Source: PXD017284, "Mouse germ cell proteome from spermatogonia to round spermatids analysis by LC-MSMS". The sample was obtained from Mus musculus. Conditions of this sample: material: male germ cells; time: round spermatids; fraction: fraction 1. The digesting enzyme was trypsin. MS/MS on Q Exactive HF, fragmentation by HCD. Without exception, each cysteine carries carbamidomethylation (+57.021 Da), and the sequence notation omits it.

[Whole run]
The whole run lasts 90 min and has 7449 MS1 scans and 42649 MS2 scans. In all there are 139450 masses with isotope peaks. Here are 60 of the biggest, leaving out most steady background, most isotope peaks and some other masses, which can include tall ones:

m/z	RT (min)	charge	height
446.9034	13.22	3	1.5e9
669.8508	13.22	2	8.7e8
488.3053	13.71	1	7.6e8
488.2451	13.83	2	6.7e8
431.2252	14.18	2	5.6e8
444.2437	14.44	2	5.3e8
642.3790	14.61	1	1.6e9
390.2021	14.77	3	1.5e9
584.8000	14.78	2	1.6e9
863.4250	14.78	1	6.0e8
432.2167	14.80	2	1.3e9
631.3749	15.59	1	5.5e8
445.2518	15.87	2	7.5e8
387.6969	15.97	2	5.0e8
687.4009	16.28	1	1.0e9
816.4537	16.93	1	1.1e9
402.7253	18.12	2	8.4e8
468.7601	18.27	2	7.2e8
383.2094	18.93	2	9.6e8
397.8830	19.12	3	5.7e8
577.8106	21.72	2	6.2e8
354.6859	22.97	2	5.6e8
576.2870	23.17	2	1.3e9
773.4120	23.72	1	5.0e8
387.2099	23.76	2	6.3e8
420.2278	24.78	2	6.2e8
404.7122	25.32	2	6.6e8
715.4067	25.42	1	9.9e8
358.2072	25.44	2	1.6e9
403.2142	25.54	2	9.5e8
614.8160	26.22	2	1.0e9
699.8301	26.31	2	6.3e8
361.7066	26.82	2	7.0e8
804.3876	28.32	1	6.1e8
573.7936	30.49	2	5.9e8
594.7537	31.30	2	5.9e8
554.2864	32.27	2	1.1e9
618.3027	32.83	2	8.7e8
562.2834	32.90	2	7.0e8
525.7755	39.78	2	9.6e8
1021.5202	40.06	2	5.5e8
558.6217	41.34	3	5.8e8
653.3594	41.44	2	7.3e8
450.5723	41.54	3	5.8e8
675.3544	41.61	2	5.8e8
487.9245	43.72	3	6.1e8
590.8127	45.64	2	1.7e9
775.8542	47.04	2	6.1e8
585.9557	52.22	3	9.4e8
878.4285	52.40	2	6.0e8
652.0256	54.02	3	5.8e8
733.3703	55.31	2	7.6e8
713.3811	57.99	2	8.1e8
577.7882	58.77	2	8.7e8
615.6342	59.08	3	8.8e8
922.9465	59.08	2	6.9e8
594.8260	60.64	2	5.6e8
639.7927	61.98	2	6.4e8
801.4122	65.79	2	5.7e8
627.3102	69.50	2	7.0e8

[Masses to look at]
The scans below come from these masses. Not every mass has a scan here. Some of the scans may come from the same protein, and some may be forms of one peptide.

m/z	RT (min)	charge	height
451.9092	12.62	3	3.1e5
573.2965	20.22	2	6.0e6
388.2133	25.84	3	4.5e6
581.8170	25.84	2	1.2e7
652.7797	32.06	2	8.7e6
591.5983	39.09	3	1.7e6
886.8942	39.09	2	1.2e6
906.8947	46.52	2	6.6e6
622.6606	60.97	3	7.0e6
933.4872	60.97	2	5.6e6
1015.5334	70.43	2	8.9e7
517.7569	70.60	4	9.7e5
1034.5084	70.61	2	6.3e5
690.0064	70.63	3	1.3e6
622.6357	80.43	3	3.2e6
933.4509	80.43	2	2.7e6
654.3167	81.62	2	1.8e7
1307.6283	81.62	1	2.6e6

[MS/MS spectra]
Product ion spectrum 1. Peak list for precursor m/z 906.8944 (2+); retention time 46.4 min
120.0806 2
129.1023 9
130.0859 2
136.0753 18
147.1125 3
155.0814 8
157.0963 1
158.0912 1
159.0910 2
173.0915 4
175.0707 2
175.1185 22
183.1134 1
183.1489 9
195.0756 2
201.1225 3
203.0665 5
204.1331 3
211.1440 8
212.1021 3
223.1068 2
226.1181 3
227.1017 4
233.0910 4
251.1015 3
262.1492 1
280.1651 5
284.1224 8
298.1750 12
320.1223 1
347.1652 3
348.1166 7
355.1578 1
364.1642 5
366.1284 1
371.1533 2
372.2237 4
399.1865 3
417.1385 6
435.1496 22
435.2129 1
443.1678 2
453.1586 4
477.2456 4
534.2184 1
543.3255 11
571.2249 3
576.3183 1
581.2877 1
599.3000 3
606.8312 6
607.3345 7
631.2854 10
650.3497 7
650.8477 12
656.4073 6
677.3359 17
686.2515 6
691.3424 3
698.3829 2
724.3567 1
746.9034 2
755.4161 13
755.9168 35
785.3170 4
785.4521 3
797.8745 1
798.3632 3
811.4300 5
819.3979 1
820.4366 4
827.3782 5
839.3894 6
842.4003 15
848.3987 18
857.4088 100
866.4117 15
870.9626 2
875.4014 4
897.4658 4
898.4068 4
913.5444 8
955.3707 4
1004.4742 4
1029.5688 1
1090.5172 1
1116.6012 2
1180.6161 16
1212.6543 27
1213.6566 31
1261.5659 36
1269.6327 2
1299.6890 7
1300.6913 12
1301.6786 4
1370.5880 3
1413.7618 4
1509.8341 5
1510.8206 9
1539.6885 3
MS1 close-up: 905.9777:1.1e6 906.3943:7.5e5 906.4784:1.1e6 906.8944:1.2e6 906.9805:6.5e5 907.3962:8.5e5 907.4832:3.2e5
Identified fragments: 129.1023 = y1-H2O, 130.0859 = y1-NH3, 136.0753 = imm(Y), 147.1125 = y1, 175.0707 = a2, 203.0665 = b2, 204.1331 = y2, 348.1166 = b3-H2O, 364.1642 = y3, 366.1284 = b3, 435.1496 = b4-H2O, 453.1586 = b4, 477.2456 = y4, 534.2184 = b5-H2O, 576.3183 = y5, 631.2854 = y11^2+, 691.3424 = y6, 819.3979 = y7, 1004.4742 = y9, 1261.5659 = y11
Candidates:
* DSYSVPCGQQDVLCGK [near certain, 99%]
From: A disintegrin and metallopeptidase domain 18 (Adam18, A6H649)
Apparently also in the isolation window: ATEPLSPSDKELPLASR, charge 2, m/z 905.98; its peaks: 173.0915 = b2, 175.1185 = y1, 262.1492 = y2, 399.1865 = b4, 543.3255 = y5, 599.3000 = b6, 656.4073 = y6, 785.4521 = y7, 898.4068 = b9, 913.5444 = y8, 1212.6543 = y11, 1299.6890 = y12

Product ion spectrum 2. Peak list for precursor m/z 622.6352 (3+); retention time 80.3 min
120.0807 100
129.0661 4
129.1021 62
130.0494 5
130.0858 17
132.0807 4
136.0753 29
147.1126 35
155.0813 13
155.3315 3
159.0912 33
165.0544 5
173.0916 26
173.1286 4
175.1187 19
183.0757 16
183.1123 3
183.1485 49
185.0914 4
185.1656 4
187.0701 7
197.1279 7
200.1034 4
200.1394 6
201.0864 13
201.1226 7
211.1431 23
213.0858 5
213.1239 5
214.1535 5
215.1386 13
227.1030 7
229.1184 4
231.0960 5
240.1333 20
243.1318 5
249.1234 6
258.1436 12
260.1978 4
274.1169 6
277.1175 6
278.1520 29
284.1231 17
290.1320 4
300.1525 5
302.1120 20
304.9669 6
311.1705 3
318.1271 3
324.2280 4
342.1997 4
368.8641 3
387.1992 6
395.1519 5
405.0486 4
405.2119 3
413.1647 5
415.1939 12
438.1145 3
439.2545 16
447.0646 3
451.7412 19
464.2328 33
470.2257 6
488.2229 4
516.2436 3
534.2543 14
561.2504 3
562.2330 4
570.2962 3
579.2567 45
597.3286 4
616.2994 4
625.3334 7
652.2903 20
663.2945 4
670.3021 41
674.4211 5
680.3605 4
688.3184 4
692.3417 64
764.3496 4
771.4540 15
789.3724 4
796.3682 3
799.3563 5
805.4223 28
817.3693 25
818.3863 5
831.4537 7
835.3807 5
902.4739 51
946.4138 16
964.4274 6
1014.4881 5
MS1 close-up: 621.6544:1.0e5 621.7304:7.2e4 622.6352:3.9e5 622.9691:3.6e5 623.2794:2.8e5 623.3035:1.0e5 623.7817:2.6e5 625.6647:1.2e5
Identified fragments: 120.0807 = imm(F), 129.1021 = y1-H2O, 130.0858 = y1-NH3, 147.1126 = y1, 159.0912 = imm(W), 173.0916 = a2, 183.0757 = b2-H2O, 183.1485 = internal PL-CO, 201.0864 = b2, 201.1226 = internal LN[Deamidated]-CO, 211.1431 = internal PL, 213.0858 = internal TE-H2O, 227.1030 = internal EP, 229.1184 = internal LN[Deamidated], 231.0960 = internal TE, 240.1333 = internal EK-H2O, 249.1234 = internal EF-CO, 258.1436 = internal EK, 274.1169 = internal N[Deamidated]W-CO, 277.1175 = internal EF, 278.1520 = y2, 284.1231 = b3-H2O, 290.1320 = y4^2+, 302.1120 = internal N[Deamidated]W, 318.1271 = internal WM, 324.2280 = internal PLL, 342.1997 = internal LLN[Deamidated], 387.1992 = internal KEF-H2O, 405.2119 = internal KEF, 413.1647 = b4-H2O, 415.1939 = internal LN[Deamidated]W, 439.2545 = internal PLLN[Deamidated], 451.7412 = y7^2+, 464.2328 = y3, 534.2543 = internal EKEF, 561.2504 = y4-H2O, 562.2330 = y4-NH3, 579.2567 = y4, 625.3334 = internal PLLN[Deamidated]W, 670.3021 = b6-H2O, 688.3184 = b6, 692.3417 = y5, 805.4223 = y6, 817.3693 = b7-H2O, 835.3807 = b7, 902.4739 = y7, 946.4138 = b8-H2O, 964.4274 = b8, 1014.4881 = y8-NH3
Candidates:
* EATEKEFEPLLN[Deamidated]WMK [near certain, 99%]
From: Endoplasmin (Hsp90b1, P08113)

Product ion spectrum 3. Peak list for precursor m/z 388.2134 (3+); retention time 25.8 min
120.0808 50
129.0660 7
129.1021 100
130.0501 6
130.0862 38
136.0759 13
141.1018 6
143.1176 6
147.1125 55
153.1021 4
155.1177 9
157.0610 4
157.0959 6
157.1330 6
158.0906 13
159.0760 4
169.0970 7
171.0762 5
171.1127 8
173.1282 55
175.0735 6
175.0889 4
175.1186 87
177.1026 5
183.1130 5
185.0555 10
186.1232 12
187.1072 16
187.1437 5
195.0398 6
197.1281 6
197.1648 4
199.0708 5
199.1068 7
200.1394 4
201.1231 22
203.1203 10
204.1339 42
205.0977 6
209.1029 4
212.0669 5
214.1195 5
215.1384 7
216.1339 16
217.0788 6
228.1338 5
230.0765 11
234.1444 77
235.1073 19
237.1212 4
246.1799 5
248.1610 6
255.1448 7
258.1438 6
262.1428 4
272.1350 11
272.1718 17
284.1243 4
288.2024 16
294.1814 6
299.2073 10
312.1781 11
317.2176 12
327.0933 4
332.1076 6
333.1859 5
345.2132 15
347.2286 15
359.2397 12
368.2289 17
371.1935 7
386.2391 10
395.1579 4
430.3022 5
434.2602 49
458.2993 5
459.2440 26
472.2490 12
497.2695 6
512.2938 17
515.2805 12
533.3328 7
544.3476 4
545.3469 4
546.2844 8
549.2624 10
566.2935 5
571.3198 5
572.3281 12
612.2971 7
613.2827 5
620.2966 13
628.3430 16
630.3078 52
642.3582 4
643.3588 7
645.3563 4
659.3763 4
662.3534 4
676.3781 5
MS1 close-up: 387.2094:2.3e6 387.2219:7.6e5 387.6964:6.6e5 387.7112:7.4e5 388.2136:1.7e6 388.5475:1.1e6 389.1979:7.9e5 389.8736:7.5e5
Identified fragments: 129.1021 = y1-H2O, 130.0862 = y1-NH3, 141.1018 = b3-H2O^2+, 147.1125 = y1, 169.0970 = b2-NH3, 186.1232 = b2, 216.1339 = y2-H2O, 234.1444 = y2, 258.1438 = b5^2+, 299.2073 = b3, 332.1076 = internal SED, 347.2286 = y3, 368.2289 = b4-H2O, 386.2391 = b4, 434.2602 = y4, 497.2695 = b5-H2O, 515.2805 = b5, 533.3328 = y5, 612.2971 = b6-H2O, 613.2827 = b6-NH3, 630.3078 = b6
Candidates:
* KGLSEDVSISK [near certain, 99%]
From: 116 kDa U5 small nuclear ribonucleoprotein component (Eftud2, O08810)

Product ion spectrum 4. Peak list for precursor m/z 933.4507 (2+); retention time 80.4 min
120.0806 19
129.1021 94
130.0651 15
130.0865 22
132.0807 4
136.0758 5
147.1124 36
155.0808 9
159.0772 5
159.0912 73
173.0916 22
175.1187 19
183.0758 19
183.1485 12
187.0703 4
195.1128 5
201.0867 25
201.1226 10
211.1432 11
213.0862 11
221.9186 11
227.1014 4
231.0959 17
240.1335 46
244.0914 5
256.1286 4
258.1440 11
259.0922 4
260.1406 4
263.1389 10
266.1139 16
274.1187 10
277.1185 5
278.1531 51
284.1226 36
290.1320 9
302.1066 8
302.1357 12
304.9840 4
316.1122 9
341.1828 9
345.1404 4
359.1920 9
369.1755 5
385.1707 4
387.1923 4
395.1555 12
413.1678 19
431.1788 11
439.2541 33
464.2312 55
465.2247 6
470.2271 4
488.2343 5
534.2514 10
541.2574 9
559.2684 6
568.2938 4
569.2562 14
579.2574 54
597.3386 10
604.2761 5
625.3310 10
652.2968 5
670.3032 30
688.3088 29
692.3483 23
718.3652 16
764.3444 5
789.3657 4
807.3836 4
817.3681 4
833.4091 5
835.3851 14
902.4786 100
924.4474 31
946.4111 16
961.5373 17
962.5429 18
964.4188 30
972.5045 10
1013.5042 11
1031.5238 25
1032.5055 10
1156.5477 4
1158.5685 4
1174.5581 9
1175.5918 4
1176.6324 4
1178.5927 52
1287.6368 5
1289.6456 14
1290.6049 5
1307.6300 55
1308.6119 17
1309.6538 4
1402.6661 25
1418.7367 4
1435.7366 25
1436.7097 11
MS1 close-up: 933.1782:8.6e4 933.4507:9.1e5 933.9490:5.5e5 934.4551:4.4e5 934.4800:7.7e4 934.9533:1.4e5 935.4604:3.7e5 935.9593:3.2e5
The same neutral mass as scan 2, in a different charge state and at about the same time. The peaks in common include that scan's b7, b8, y1, y2, y3, y4, y5 and y7.
Identified fragments: 120.0806 = imm(F), 129.1021 = y1-H2O, 130.0865 = y1-NH3, 147.1124 = y1, 159.0912 = imm(W), 173.0916 = a2, 183.0758 = b2-H2O, 183.1485 = internal PL-CO, 201.0867 = b2, 211.1432 = internal PL, 213.0862 = internal TE-H2O, 227.1014 = internal EP, 231.0959 = internal TE, 240.1335 = internal EK-H2O, 258.1440 = internal EK, 260.1406 = y2-H2O, 277.1185 = internal EF, 278.1531 = y2, 284.1226 = b3-H2O, 302.1357 = b3, 341.1828 = internal TEK-H2O, 359.1920 = internal TEK, 413.1678 = b4-H2O, 431.1788 = b4, 439.2541 = internal PLLN[Deamidated], 464.2312 = y3, 488.2343 = internal TEKE, 534.2514 = internal EKEF, 541.2574 = b5-H2O, 559.2684 = b5, 579.2574 = y4, 625.3310 = internal PLLN[Deamidated]W, 670.3032 = b6-H2O, 688.3088 = b6, 692.3483 = y5, 718.3652 = y11^2+, 807.3836 = a7, 817.3681 = b7-H2O, 833.4091 = y13^2+, 835.3851 = b7, 902.4786 = y7, 924.4474 = prec-H2O^2+, 946.4111 = b8-H2O, 964.4188 = b8, 1013.5042 = y8-H2O, 1031.5238 = y8, 1156.5477 = b10-H2O, 1174.5581 = b10, 1178.5927 = y9, 1287.6368 = b11, 1290.6049 = y10-NH3, 1307.6300 = y10, 1402.6661 = b12, 1435.7366 = y11
Candidates:
* EATEKEFEPLLN[Deamidated]WMK [near certain, 99%]
From: Endoplasmin (Hsp90b1, P08113)

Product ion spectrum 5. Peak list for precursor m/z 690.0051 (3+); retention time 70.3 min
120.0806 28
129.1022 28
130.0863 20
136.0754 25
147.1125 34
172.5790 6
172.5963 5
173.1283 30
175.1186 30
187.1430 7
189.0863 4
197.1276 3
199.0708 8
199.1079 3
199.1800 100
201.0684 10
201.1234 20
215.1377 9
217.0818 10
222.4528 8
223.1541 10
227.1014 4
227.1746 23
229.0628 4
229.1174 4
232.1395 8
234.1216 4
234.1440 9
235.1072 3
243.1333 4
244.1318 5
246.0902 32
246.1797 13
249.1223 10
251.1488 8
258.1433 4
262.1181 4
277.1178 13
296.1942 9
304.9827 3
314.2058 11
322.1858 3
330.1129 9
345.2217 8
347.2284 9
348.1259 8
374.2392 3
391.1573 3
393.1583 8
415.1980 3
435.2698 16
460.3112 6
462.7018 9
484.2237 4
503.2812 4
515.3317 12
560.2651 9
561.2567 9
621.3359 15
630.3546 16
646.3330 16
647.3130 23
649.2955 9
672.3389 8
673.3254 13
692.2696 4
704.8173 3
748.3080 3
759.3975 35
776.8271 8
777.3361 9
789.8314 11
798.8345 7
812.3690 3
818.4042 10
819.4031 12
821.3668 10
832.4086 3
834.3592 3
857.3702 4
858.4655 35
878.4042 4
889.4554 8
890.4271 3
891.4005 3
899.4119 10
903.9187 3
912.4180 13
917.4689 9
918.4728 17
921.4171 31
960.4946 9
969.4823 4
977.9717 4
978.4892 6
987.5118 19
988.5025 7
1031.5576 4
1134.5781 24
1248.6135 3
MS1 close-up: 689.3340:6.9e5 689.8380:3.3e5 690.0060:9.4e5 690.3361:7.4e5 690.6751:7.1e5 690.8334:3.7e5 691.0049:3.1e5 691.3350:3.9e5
Identified fragments: 129.1022 = y1-H2O, 130.0863 = y1-NH3, 147.1125 = y1, 199.1800 = a2, 227.1746 = b2, 246.1797 = y2, 296.1942 = b3-H2O, 314.2058 = b3, 347.2284 = y3, 460.3112 = y4, 704.8173 = y13-NH3^2+, 812.3690 = y15-H2O^2+, 821.3668 = y15^2+, 889.4554 = y8, 912.4180 = y17-H2O^2+, 921.4171 = y17^2+, 960.4946 = y9, 977.9717 = y18^2+
Candidates:
* LISLTDENALAGNEELTVK with a calcium ion in place of two protons (+37.947 Da) (unlocalised) [very likely, 90%]
From: Endoplasmin (Hsp90b1, P08113)

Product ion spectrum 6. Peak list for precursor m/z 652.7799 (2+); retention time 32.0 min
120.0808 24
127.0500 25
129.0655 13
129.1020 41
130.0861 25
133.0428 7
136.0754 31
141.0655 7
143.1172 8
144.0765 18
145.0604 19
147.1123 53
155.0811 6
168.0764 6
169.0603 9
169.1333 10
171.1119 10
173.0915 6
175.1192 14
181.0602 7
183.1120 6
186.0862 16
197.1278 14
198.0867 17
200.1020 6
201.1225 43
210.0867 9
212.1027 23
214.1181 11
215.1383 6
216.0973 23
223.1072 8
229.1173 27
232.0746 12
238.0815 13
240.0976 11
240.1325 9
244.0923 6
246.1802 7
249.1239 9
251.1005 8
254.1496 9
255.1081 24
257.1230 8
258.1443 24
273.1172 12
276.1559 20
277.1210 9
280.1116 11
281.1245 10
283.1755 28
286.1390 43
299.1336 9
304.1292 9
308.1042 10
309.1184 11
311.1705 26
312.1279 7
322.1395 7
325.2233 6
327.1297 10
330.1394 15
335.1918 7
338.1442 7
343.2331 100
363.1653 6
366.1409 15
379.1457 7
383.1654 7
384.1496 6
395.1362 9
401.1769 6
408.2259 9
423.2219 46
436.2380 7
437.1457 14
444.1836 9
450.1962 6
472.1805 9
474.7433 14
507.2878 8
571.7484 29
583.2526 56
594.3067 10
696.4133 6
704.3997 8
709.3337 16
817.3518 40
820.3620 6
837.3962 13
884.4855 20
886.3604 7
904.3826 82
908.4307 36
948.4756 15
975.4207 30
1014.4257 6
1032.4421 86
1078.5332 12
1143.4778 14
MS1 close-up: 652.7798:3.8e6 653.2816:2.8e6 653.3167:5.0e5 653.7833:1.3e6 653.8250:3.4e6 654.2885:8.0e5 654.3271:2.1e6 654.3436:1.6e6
Identified fragments: 120.0808 = imm(F), 127.0500 = b2-H2O, 129.0655 = internal GA, 129.1020 = y1-H2O, 130.0861 = y1-NH3, 133.0428 = imm(C(cam)), 136.0754 = imm(Y), 145.0604 = b2, 147.1123 = y1, 186.0862 = internal QG, 198.0867 = internal SQ-H2O, 216.0973 = internal SQ, 223.1072 = internal SY-CO, 232.0746 = internal AC, 251.1005 = internal SY, 255.1081 = b3-H2O, 257.1230 = internal QGA, 258.1443 = y2-H2O, 273.1172 = b3, 276.1559 = y2, 280.1116 = internal CF-CO, 304.1292 = internal ASY-H2O, 308.1042 = internal CF, 312.1279 = b4-H2O, 322.1395 = internal ASY, 330.1394 = b4, 383.1654 = b5-H2O, 384.1496 = b5-NH3, 395.1362 = internal YAC, 401.1769 = b5, 423.2219 = y3, 437.1457 = internal CFE, 444.1836 = y7-NH3^2+, 571.7484 = y10-H2O^2+, 583.2526 = y4, 817.3518 = y6, 904.3826 = y7, 975.4207 = y8, 1014.4257 = y9-H2O, 1032.4421 = y9, 1143.4778 = y10-NH3
Candidates:
* GSQGASYACFEK [near certain, 99%]
From: A disintegrin and metallopeptidase domain 18 (Adam18, A6H649)

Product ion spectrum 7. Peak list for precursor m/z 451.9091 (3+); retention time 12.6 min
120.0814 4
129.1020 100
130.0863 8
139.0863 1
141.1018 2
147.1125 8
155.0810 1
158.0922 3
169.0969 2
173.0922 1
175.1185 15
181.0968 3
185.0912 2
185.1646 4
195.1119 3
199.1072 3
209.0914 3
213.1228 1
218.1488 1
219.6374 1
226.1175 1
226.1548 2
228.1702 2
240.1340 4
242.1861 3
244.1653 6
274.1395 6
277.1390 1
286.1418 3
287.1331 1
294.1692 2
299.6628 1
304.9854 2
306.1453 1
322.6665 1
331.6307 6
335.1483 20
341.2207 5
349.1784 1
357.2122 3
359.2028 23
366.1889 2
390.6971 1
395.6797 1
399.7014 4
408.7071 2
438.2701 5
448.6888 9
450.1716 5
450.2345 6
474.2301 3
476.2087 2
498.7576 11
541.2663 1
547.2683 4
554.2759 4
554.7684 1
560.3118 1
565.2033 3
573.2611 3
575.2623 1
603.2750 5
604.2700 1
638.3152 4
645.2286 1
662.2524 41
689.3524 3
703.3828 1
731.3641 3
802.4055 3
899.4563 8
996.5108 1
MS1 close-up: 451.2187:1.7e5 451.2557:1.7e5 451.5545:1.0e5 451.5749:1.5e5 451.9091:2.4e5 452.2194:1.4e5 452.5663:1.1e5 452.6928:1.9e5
Identified fragments: 158.0922 = y1-NH3, 175.1185 = y1, 228.1702 = b2, 357.2122 = b3, 359.2028 = y3, 366.1889 = y6^2+, 450.2345 = y8^2+, 474.2301 = y4, 498.7576 = y9^2+, 554.2759 = y10-H2O^2+, 554.7684 = y10-NH3^2+, 603.2750 = y5, 638.3152 = internal PPAKED, 731.3641 = y6, 802.4055 = y7, 899.4563 = y8, 996.5108 = y9
Candidates:
* VKEPPAKEDPSR at M+1 [near certain, 99%]
From: Centromere protein O (Cenpo, Q8K015)

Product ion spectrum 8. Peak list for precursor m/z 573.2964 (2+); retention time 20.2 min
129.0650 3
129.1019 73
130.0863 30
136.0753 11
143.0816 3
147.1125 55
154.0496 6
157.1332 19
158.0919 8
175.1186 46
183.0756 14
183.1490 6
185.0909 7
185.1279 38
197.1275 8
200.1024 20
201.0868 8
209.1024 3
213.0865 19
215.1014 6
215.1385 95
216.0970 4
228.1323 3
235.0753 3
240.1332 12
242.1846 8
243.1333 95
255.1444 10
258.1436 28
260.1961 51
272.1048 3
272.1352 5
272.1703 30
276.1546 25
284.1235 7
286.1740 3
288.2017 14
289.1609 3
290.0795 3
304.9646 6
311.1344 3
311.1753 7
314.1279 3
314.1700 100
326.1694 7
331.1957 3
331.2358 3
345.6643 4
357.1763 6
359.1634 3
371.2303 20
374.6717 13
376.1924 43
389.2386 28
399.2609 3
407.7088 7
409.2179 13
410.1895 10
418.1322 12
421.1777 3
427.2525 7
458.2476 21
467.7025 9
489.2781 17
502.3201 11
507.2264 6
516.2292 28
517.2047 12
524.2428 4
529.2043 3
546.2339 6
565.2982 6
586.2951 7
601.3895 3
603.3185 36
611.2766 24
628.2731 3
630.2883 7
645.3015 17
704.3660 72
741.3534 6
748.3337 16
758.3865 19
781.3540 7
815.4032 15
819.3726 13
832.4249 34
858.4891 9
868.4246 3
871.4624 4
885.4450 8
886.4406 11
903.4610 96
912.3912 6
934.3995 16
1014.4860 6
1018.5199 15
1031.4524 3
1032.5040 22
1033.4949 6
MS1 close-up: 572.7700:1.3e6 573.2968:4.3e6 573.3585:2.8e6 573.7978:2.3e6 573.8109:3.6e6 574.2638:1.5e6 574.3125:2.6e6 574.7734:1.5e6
Identified fragments: 158.0919 = y1-NH3, 175.1186 = y1, 183.0756 = internal EA-H2O, 200.1024 = internal AQ, 201.0868 = internal EA, 215.1385 = a2, 216.0970 = internal TN, 228.1323 = internal NI, 243.1333 = b2, 272.1352 = y2-NH3, 286.1740 = a3, 289.1609 = y2, 314.1700 = b3, 359.1634 = y3-NH3, 376.1924 = y3, 407.7088 = y7-H2O^2+, 489.2781 = y4, 586.2951 = y5-NH3, 603.3185 = y5, 704.3660 = y6, 815.4032 = y7-NH3, 832.4249 = y7, 885.4450 = y8-H2O, 886.4406 = y8-NH3, 903.4610 = y8, 1014.4860 = y9-H2O, 1032.5040 = y9
Candidates:
* LEAQTNISNR [near certain, 99%]
From: Centromere protein O (Cenpo, Q8K015)
Apparently also in the isolation window: KCEQVLIEK, charge 2, m/z 573.81; its peaks: 147.1125 = y1, 276.1546 = y2, 389.2386 = y3, 502.3201 = y4, 546.2339 = b4, 601.3895 = y5, 645.3015 = b5, 758.3865 = b6, 858.4891 = y7, 871.4624 = b7, 1018.5199 = y8

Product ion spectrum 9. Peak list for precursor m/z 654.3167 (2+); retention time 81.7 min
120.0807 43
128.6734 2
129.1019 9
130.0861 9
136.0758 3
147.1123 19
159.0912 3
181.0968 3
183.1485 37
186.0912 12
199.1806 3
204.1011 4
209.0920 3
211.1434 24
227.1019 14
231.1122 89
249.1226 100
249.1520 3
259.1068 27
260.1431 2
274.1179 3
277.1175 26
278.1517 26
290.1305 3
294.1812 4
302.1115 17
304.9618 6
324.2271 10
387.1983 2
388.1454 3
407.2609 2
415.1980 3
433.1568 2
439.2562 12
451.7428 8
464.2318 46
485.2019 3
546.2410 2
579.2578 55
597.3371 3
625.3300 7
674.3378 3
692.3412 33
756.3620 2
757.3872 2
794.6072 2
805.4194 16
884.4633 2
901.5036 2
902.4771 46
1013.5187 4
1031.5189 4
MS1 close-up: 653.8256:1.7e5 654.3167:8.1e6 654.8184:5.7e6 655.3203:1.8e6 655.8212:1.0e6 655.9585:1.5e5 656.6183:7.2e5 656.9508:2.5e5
Relative to scan 2, the neutral mass is about 558.26 Da lighter. The peaks in common include scan 2's y1, y2, y3, y4, y5, y6, y7 and y7^2+. Shifted by that mass: that scan's b7 to 277.1175 (b2 here).
Identified fragments: 120.0807 = imm(F), 129.1019 = y1-H2O, 130.0861 = y1-NH3, 147.1123 = y1, 159.0912 = imm(W), 183.1485 = internal PL-CO, 209.0920 = internal EP-H2O, 211.1434 = internal PL, 227.1019 = internal EP, 249.1226 = a2, 259.1068 = b2-H2O, 260.1431 = y2-H2O, 274.1179 = internal N[Deamidated]W-CO, 277.1175 = b2, 278.1517 = y2, 302.1115 = internal N[Deamidated]W, 324.2271 = internal PLL, 388.1454 = b3-H2O, 415.1980 = internal LN[Deamidated]W, 439.2562 = internal PLLN[Deamidated], 451.7428 = y7^2+, 464.2318 = y3, 485.2019 = b4-H2O, 579.2578 = y4, 625.3300 = internal PLLN[Deamidated]W, 692.3412 = y5, 805.4194 = y6, 902.4771 = y7, 1031.5189 = y8
Candidates:
* EFEPLLN[Deamidated]WMK [near certain, 99%]
From: Endoplasmin (Hsp90b1, P08113)

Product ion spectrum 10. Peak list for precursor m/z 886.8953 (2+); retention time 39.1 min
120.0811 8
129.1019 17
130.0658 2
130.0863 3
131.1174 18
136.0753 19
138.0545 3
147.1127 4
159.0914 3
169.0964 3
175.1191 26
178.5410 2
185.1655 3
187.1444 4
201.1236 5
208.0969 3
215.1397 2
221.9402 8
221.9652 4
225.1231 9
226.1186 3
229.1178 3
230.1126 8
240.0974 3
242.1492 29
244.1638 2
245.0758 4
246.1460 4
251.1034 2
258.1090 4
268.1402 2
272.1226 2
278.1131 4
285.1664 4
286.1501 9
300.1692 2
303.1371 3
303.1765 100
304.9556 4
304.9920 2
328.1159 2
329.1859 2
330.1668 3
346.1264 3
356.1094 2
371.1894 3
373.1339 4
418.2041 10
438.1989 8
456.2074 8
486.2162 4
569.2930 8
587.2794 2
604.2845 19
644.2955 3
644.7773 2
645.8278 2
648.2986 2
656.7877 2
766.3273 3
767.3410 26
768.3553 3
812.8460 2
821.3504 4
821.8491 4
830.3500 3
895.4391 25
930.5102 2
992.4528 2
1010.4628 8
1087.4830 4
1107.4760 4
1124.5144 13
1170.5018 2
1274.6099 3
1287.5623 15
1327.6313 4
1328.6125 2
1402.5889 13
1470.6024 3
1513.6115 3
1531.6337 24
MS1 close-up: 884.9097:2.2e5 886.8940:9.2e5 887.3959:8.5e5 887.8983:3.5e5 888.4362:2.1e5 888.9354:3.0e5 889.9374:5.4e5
Identified fragments: 136.0753 = imm(Y), 159.0914 = imm(W), 175.1191 = y1, 225.1231 = b2-NH3, 230.1126 = internal QE-CO, 240.0974 = internal QE-H2O, 242.1492 = b2, 245.0758 = internal ED, 258.1090 = internal QE, 278.1131 = internal YN, 285.1664 = y2-H2O, 286.1501 = y2-NH3, 303.1765 = y2, 371.1894 = b3, 373.1339 = internal QED, 418.2041 = y3, 486.2162 = b4, 604.2845 = y4, 644.2955 = y9^2+, 766.3273 = y11^2+, 767.3410 = y5, 821.3504 = y12-H2O^2+, 821.8491 = y12-NH3^2+, 830.3500 = y12^2+, 895.4391 = y6, 992.4528 = y7-H2O, 1010.4628 = y7, 1107.4760 = y8-NH3, 1124.5144 = y8, 1287.5623 = y9, 1402.5889 = y10, 1470.6024 = b11, 1513.6115 = y11-H2O, 1531.6337 = y11
Candidates:
* IQEDYNDKYWDQR [near certain, 99%]
From: Gamma-tubulin complex component 2 (Tubgcp2, Q921G8)

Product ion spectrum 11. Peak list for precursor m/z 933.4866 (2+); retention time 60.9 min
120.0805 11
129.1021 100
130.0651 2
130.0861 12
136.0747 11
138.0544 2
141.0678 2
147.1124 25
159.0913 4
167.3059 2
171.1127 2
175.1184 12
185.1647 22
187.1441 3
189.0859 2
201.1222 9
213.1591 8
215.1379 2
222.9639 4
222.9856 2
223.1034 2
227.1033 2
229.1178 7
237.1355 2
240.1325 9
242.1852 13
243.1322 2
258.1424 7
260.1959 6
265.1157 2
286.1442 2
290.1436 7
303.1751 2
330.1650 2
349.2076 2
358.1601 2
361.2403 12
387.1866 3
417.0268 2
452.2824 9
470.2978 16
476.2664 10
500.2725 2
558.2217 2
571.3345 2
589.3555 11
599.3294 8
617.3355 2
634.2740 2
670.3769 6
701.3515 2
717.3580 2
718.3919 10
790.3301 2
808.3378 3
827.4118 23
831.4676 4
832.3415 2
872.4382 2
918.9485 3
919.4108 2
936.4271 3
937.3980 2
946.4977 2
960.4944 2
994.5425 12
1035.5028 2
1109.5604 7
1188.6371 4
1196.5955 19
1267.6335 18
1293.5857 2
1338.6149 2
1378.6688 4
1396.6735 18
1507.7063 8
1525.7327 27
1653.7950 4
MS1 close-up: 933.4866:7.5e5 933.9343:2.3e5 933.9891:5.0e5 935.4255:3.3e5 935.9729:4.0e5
Identified fragments: 129.1021 = y1-H2O, 130.0861 = y1-NH3, 136.0747 = imm(Y), 147.1124 = y1, 185.1647 = a2, 187.1441 = internal TI-CO, 201.1222 = internal LD-CO, 213.1591 = b2, 215.1379 = internal TI, 229.1178 = internal LD, 240.1325 = internal KE-H2O, 242.1852 = y2-H2O, 243.1322 = internal LE, 258.1424 = internal KE, 260.1959 = y2, 330.1650 = internal LDT, 358.1601 = internal ELD, 361.2403 = y3, 387.1866 = internal KEE, 452.2824 = b4-H2O, 470.2978 = b4, 476.2664 = y4, 500.2725 = internal LKEE, 571.3345 = y5-H2O, 589.3555 = y5, 599.3294 = b5, 670.3769 = b6, 718.3919 = y6, 827.4118 = y14^2+, 831.4676 = y7, 872.4382 = b8, 994.5425 = y8, 1035.5028 = b9, 1109.5604 = y9, 1196.5955 = y10, 1267.6335 = y11, 1378.6688 = y12-H2O, 1396.6735 = y12, 1507.7063 = y13-H2O, 1525.7327 = y13, 1653.7950 = y14
Candidates:
* VLKEEASDYLELDTIK [near certain, 99%]
From: Endoplasmin (Hsp90b1, P08113)

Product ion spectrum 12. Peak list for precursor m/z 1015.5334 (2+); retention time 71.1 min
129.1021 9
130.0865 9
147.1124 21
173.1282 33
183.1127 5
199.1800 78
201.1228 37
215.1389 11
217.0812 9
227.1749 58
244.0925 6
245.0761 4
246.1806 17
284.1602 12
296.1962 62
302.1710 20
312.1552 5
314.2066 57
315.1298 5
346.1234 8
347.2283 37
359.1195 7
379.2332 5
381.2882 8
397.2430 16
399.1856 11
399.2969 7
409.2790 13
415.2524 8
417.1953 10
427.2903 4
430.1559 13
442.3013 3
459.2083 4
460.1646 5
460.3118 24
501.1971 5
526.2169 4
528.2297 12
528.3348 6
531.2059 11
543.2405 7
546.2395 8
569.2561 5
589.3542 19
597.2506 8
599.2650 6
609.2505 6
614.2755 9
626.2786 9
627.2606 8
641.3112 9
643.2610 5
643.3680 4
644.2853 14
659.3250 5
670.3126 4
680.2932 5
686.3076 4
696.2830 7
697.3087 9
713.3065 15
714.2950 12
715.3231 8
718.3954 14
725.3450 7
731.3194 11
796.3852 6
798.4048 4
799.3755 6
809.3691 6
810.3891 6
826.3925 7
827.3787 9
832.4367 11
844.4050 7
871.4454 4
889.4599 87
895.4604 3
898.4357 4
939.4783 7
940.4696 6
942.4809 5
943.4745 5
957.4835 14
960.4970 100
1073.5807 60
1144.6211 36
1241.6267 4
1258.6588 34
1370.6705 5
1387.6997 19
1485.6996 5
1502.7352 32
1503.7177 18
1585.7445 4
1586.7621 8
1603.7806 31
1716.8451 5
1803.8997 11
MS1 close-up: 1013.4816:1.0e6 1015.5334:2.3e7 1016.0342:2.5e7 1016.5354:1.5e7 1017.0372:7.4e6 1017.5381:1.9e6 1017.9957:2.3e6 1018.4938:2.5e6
Compared with scan 5, the neutral mass is about 37.94 Da lighter. Shared peaks include that scan's b2, b3, y1, y2, y3, y4, y8 and y9.
Identified fragments: 129.1021 = y1-H2O, 130.0865 = y1-NH3, 147.1124 = y1, 173.1282 = internal IS-CO, 183.1127 = internal IS-H2O, 199.1800 = a2, 201.1228 = internal IS, 215.1389 = internal LT, 217.0812 = internal TD, 227.1749 = b2, 244.0925 = internal EN, 245.0761 = internal DE, 246.1806 = y2, 284.1602 = internal SLT-H2O, 296.1962 = b3-H2O, 302.1710 = internal SLT, 314.2066 = b3, 315.1298 = internal ENA, 346.1234 = internal TDE, 347.2283 = y3, 359.1195 = internal DEN, 399.2969 = a4, 409.2790 = b4-H2O, 415.2524 = internal ISLT, 417.1953 = internal SLTD, 427.2903 = b4, 430.1559 = internal DENA, 442.3013 = y4-H2O, 459.2083 = internal LTDE, 460.1646 = internal TDEN, 460.3118 = y4, 528.3348 = b5, 589.3542 = y5, 643.3680 = b6, 718.3954 = y6, 832.4367 = y7, 871.4454 = y8-H2O, 889.4599 = y8, 939.4783 = b9-H2O, 942.4809 = y9-H2O, 943.4745 = y9-NH3, 957.4835 = b9, 960.4970 = y9, 1073.5807 = y10, 1144.6211 = y11, 1241.6267 = y12-NH3, 1258.6588 = y12, 1370.6705 = y13-NH3, 1387.6997 = y13, 1485.6996 = y14-NH3, 1502.7352 = y14, 1586.7621 = y15-NH3, 1603.7806 = y15, 1803.8997 = y17
Candidates:
* LISLTDENALAGNEELTVK [near certain, 99%]
From: Endoplasmin (Hsp90b1, P08113)

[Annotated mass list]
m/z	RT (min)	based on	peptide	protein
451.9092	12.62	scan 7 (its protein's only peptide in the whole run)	VKEPPAKEDPSR at M+1	Cenpo (rests on one peptide)
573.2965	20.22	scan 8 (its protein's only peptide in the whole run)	LEAQTNISNR	Cenpo (rests on one peptide)
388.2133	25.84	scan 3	KGLSEDVSISK	Eftud2
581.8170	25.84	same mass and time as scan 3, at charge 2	KGLSEDVSISK	Eftud2
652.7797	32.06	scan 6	GSQGASYACFEK	Adam18
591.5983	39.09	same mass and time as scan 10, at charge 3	IQEDYNDKYWDQR	Tubgcp2
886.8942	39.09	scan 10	IQEDYNDKYWDQR	Tubgcp2
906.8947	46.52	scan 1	DSYSVPCGQQDVLCGK	Adam18
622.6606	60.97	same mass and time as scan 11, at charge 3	VLKEEASDYLELDTIK	Hsp90b1
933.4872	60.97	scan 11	VLKEEASDYLELDTIK	Hsp90b1
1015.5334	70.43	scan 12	LISLTDENALAGNEELTVK	Hsp90b1
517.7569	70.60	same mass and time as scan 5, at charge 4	LISLTDENALAGNEELTVK + a calcium ion in place of two protons (+37.947 Da) (site open)	Hsp90b1
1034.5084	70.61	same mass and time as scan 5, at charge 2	LISLTDENALAGNEELTVK + a calcium ion in place of two protons (+37.947 Da) (site open)	Hsp90b1
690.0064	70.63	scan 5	LISLTDENALAGNEELTVK + a calcium ion in place of two protons (+37.947 Da) (site open)	Hsp90b1
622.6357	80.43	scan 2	EATEKEFEPLLN[Deamidated]WMK	Hsp90b1
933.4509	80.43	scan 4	EATEKEFEPLLN[Deamidated]WMK	Hsp90b1
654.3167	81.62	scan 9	EFEPLLN[Deamidated]WMK	Hsp90b1
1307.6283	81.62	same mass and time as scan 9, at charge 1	EFEPLLN[Deamidated]WMK	Hsp90b1

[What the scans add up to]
- Scans 1 and 6: 2 peptides of A disintegrin and metallopeptidase domain 18 (Adam18, A6H649). These scans cover residues 506-517 and 532-547 of its 719 residues.
- Scans 2, 4, 5, 9, 11 and 12: 4 peptides of Endoplasmin (Hsp90b1, P08113). These scans cover residues 117-135, 250-265 and 609-623 of its 802 residues.
- Scans 7 and 8: 2 peptides of Centromere protein O (Cenpo, Q8K015). These scans cover residues 24-33 and 72-83 of its 298 residues.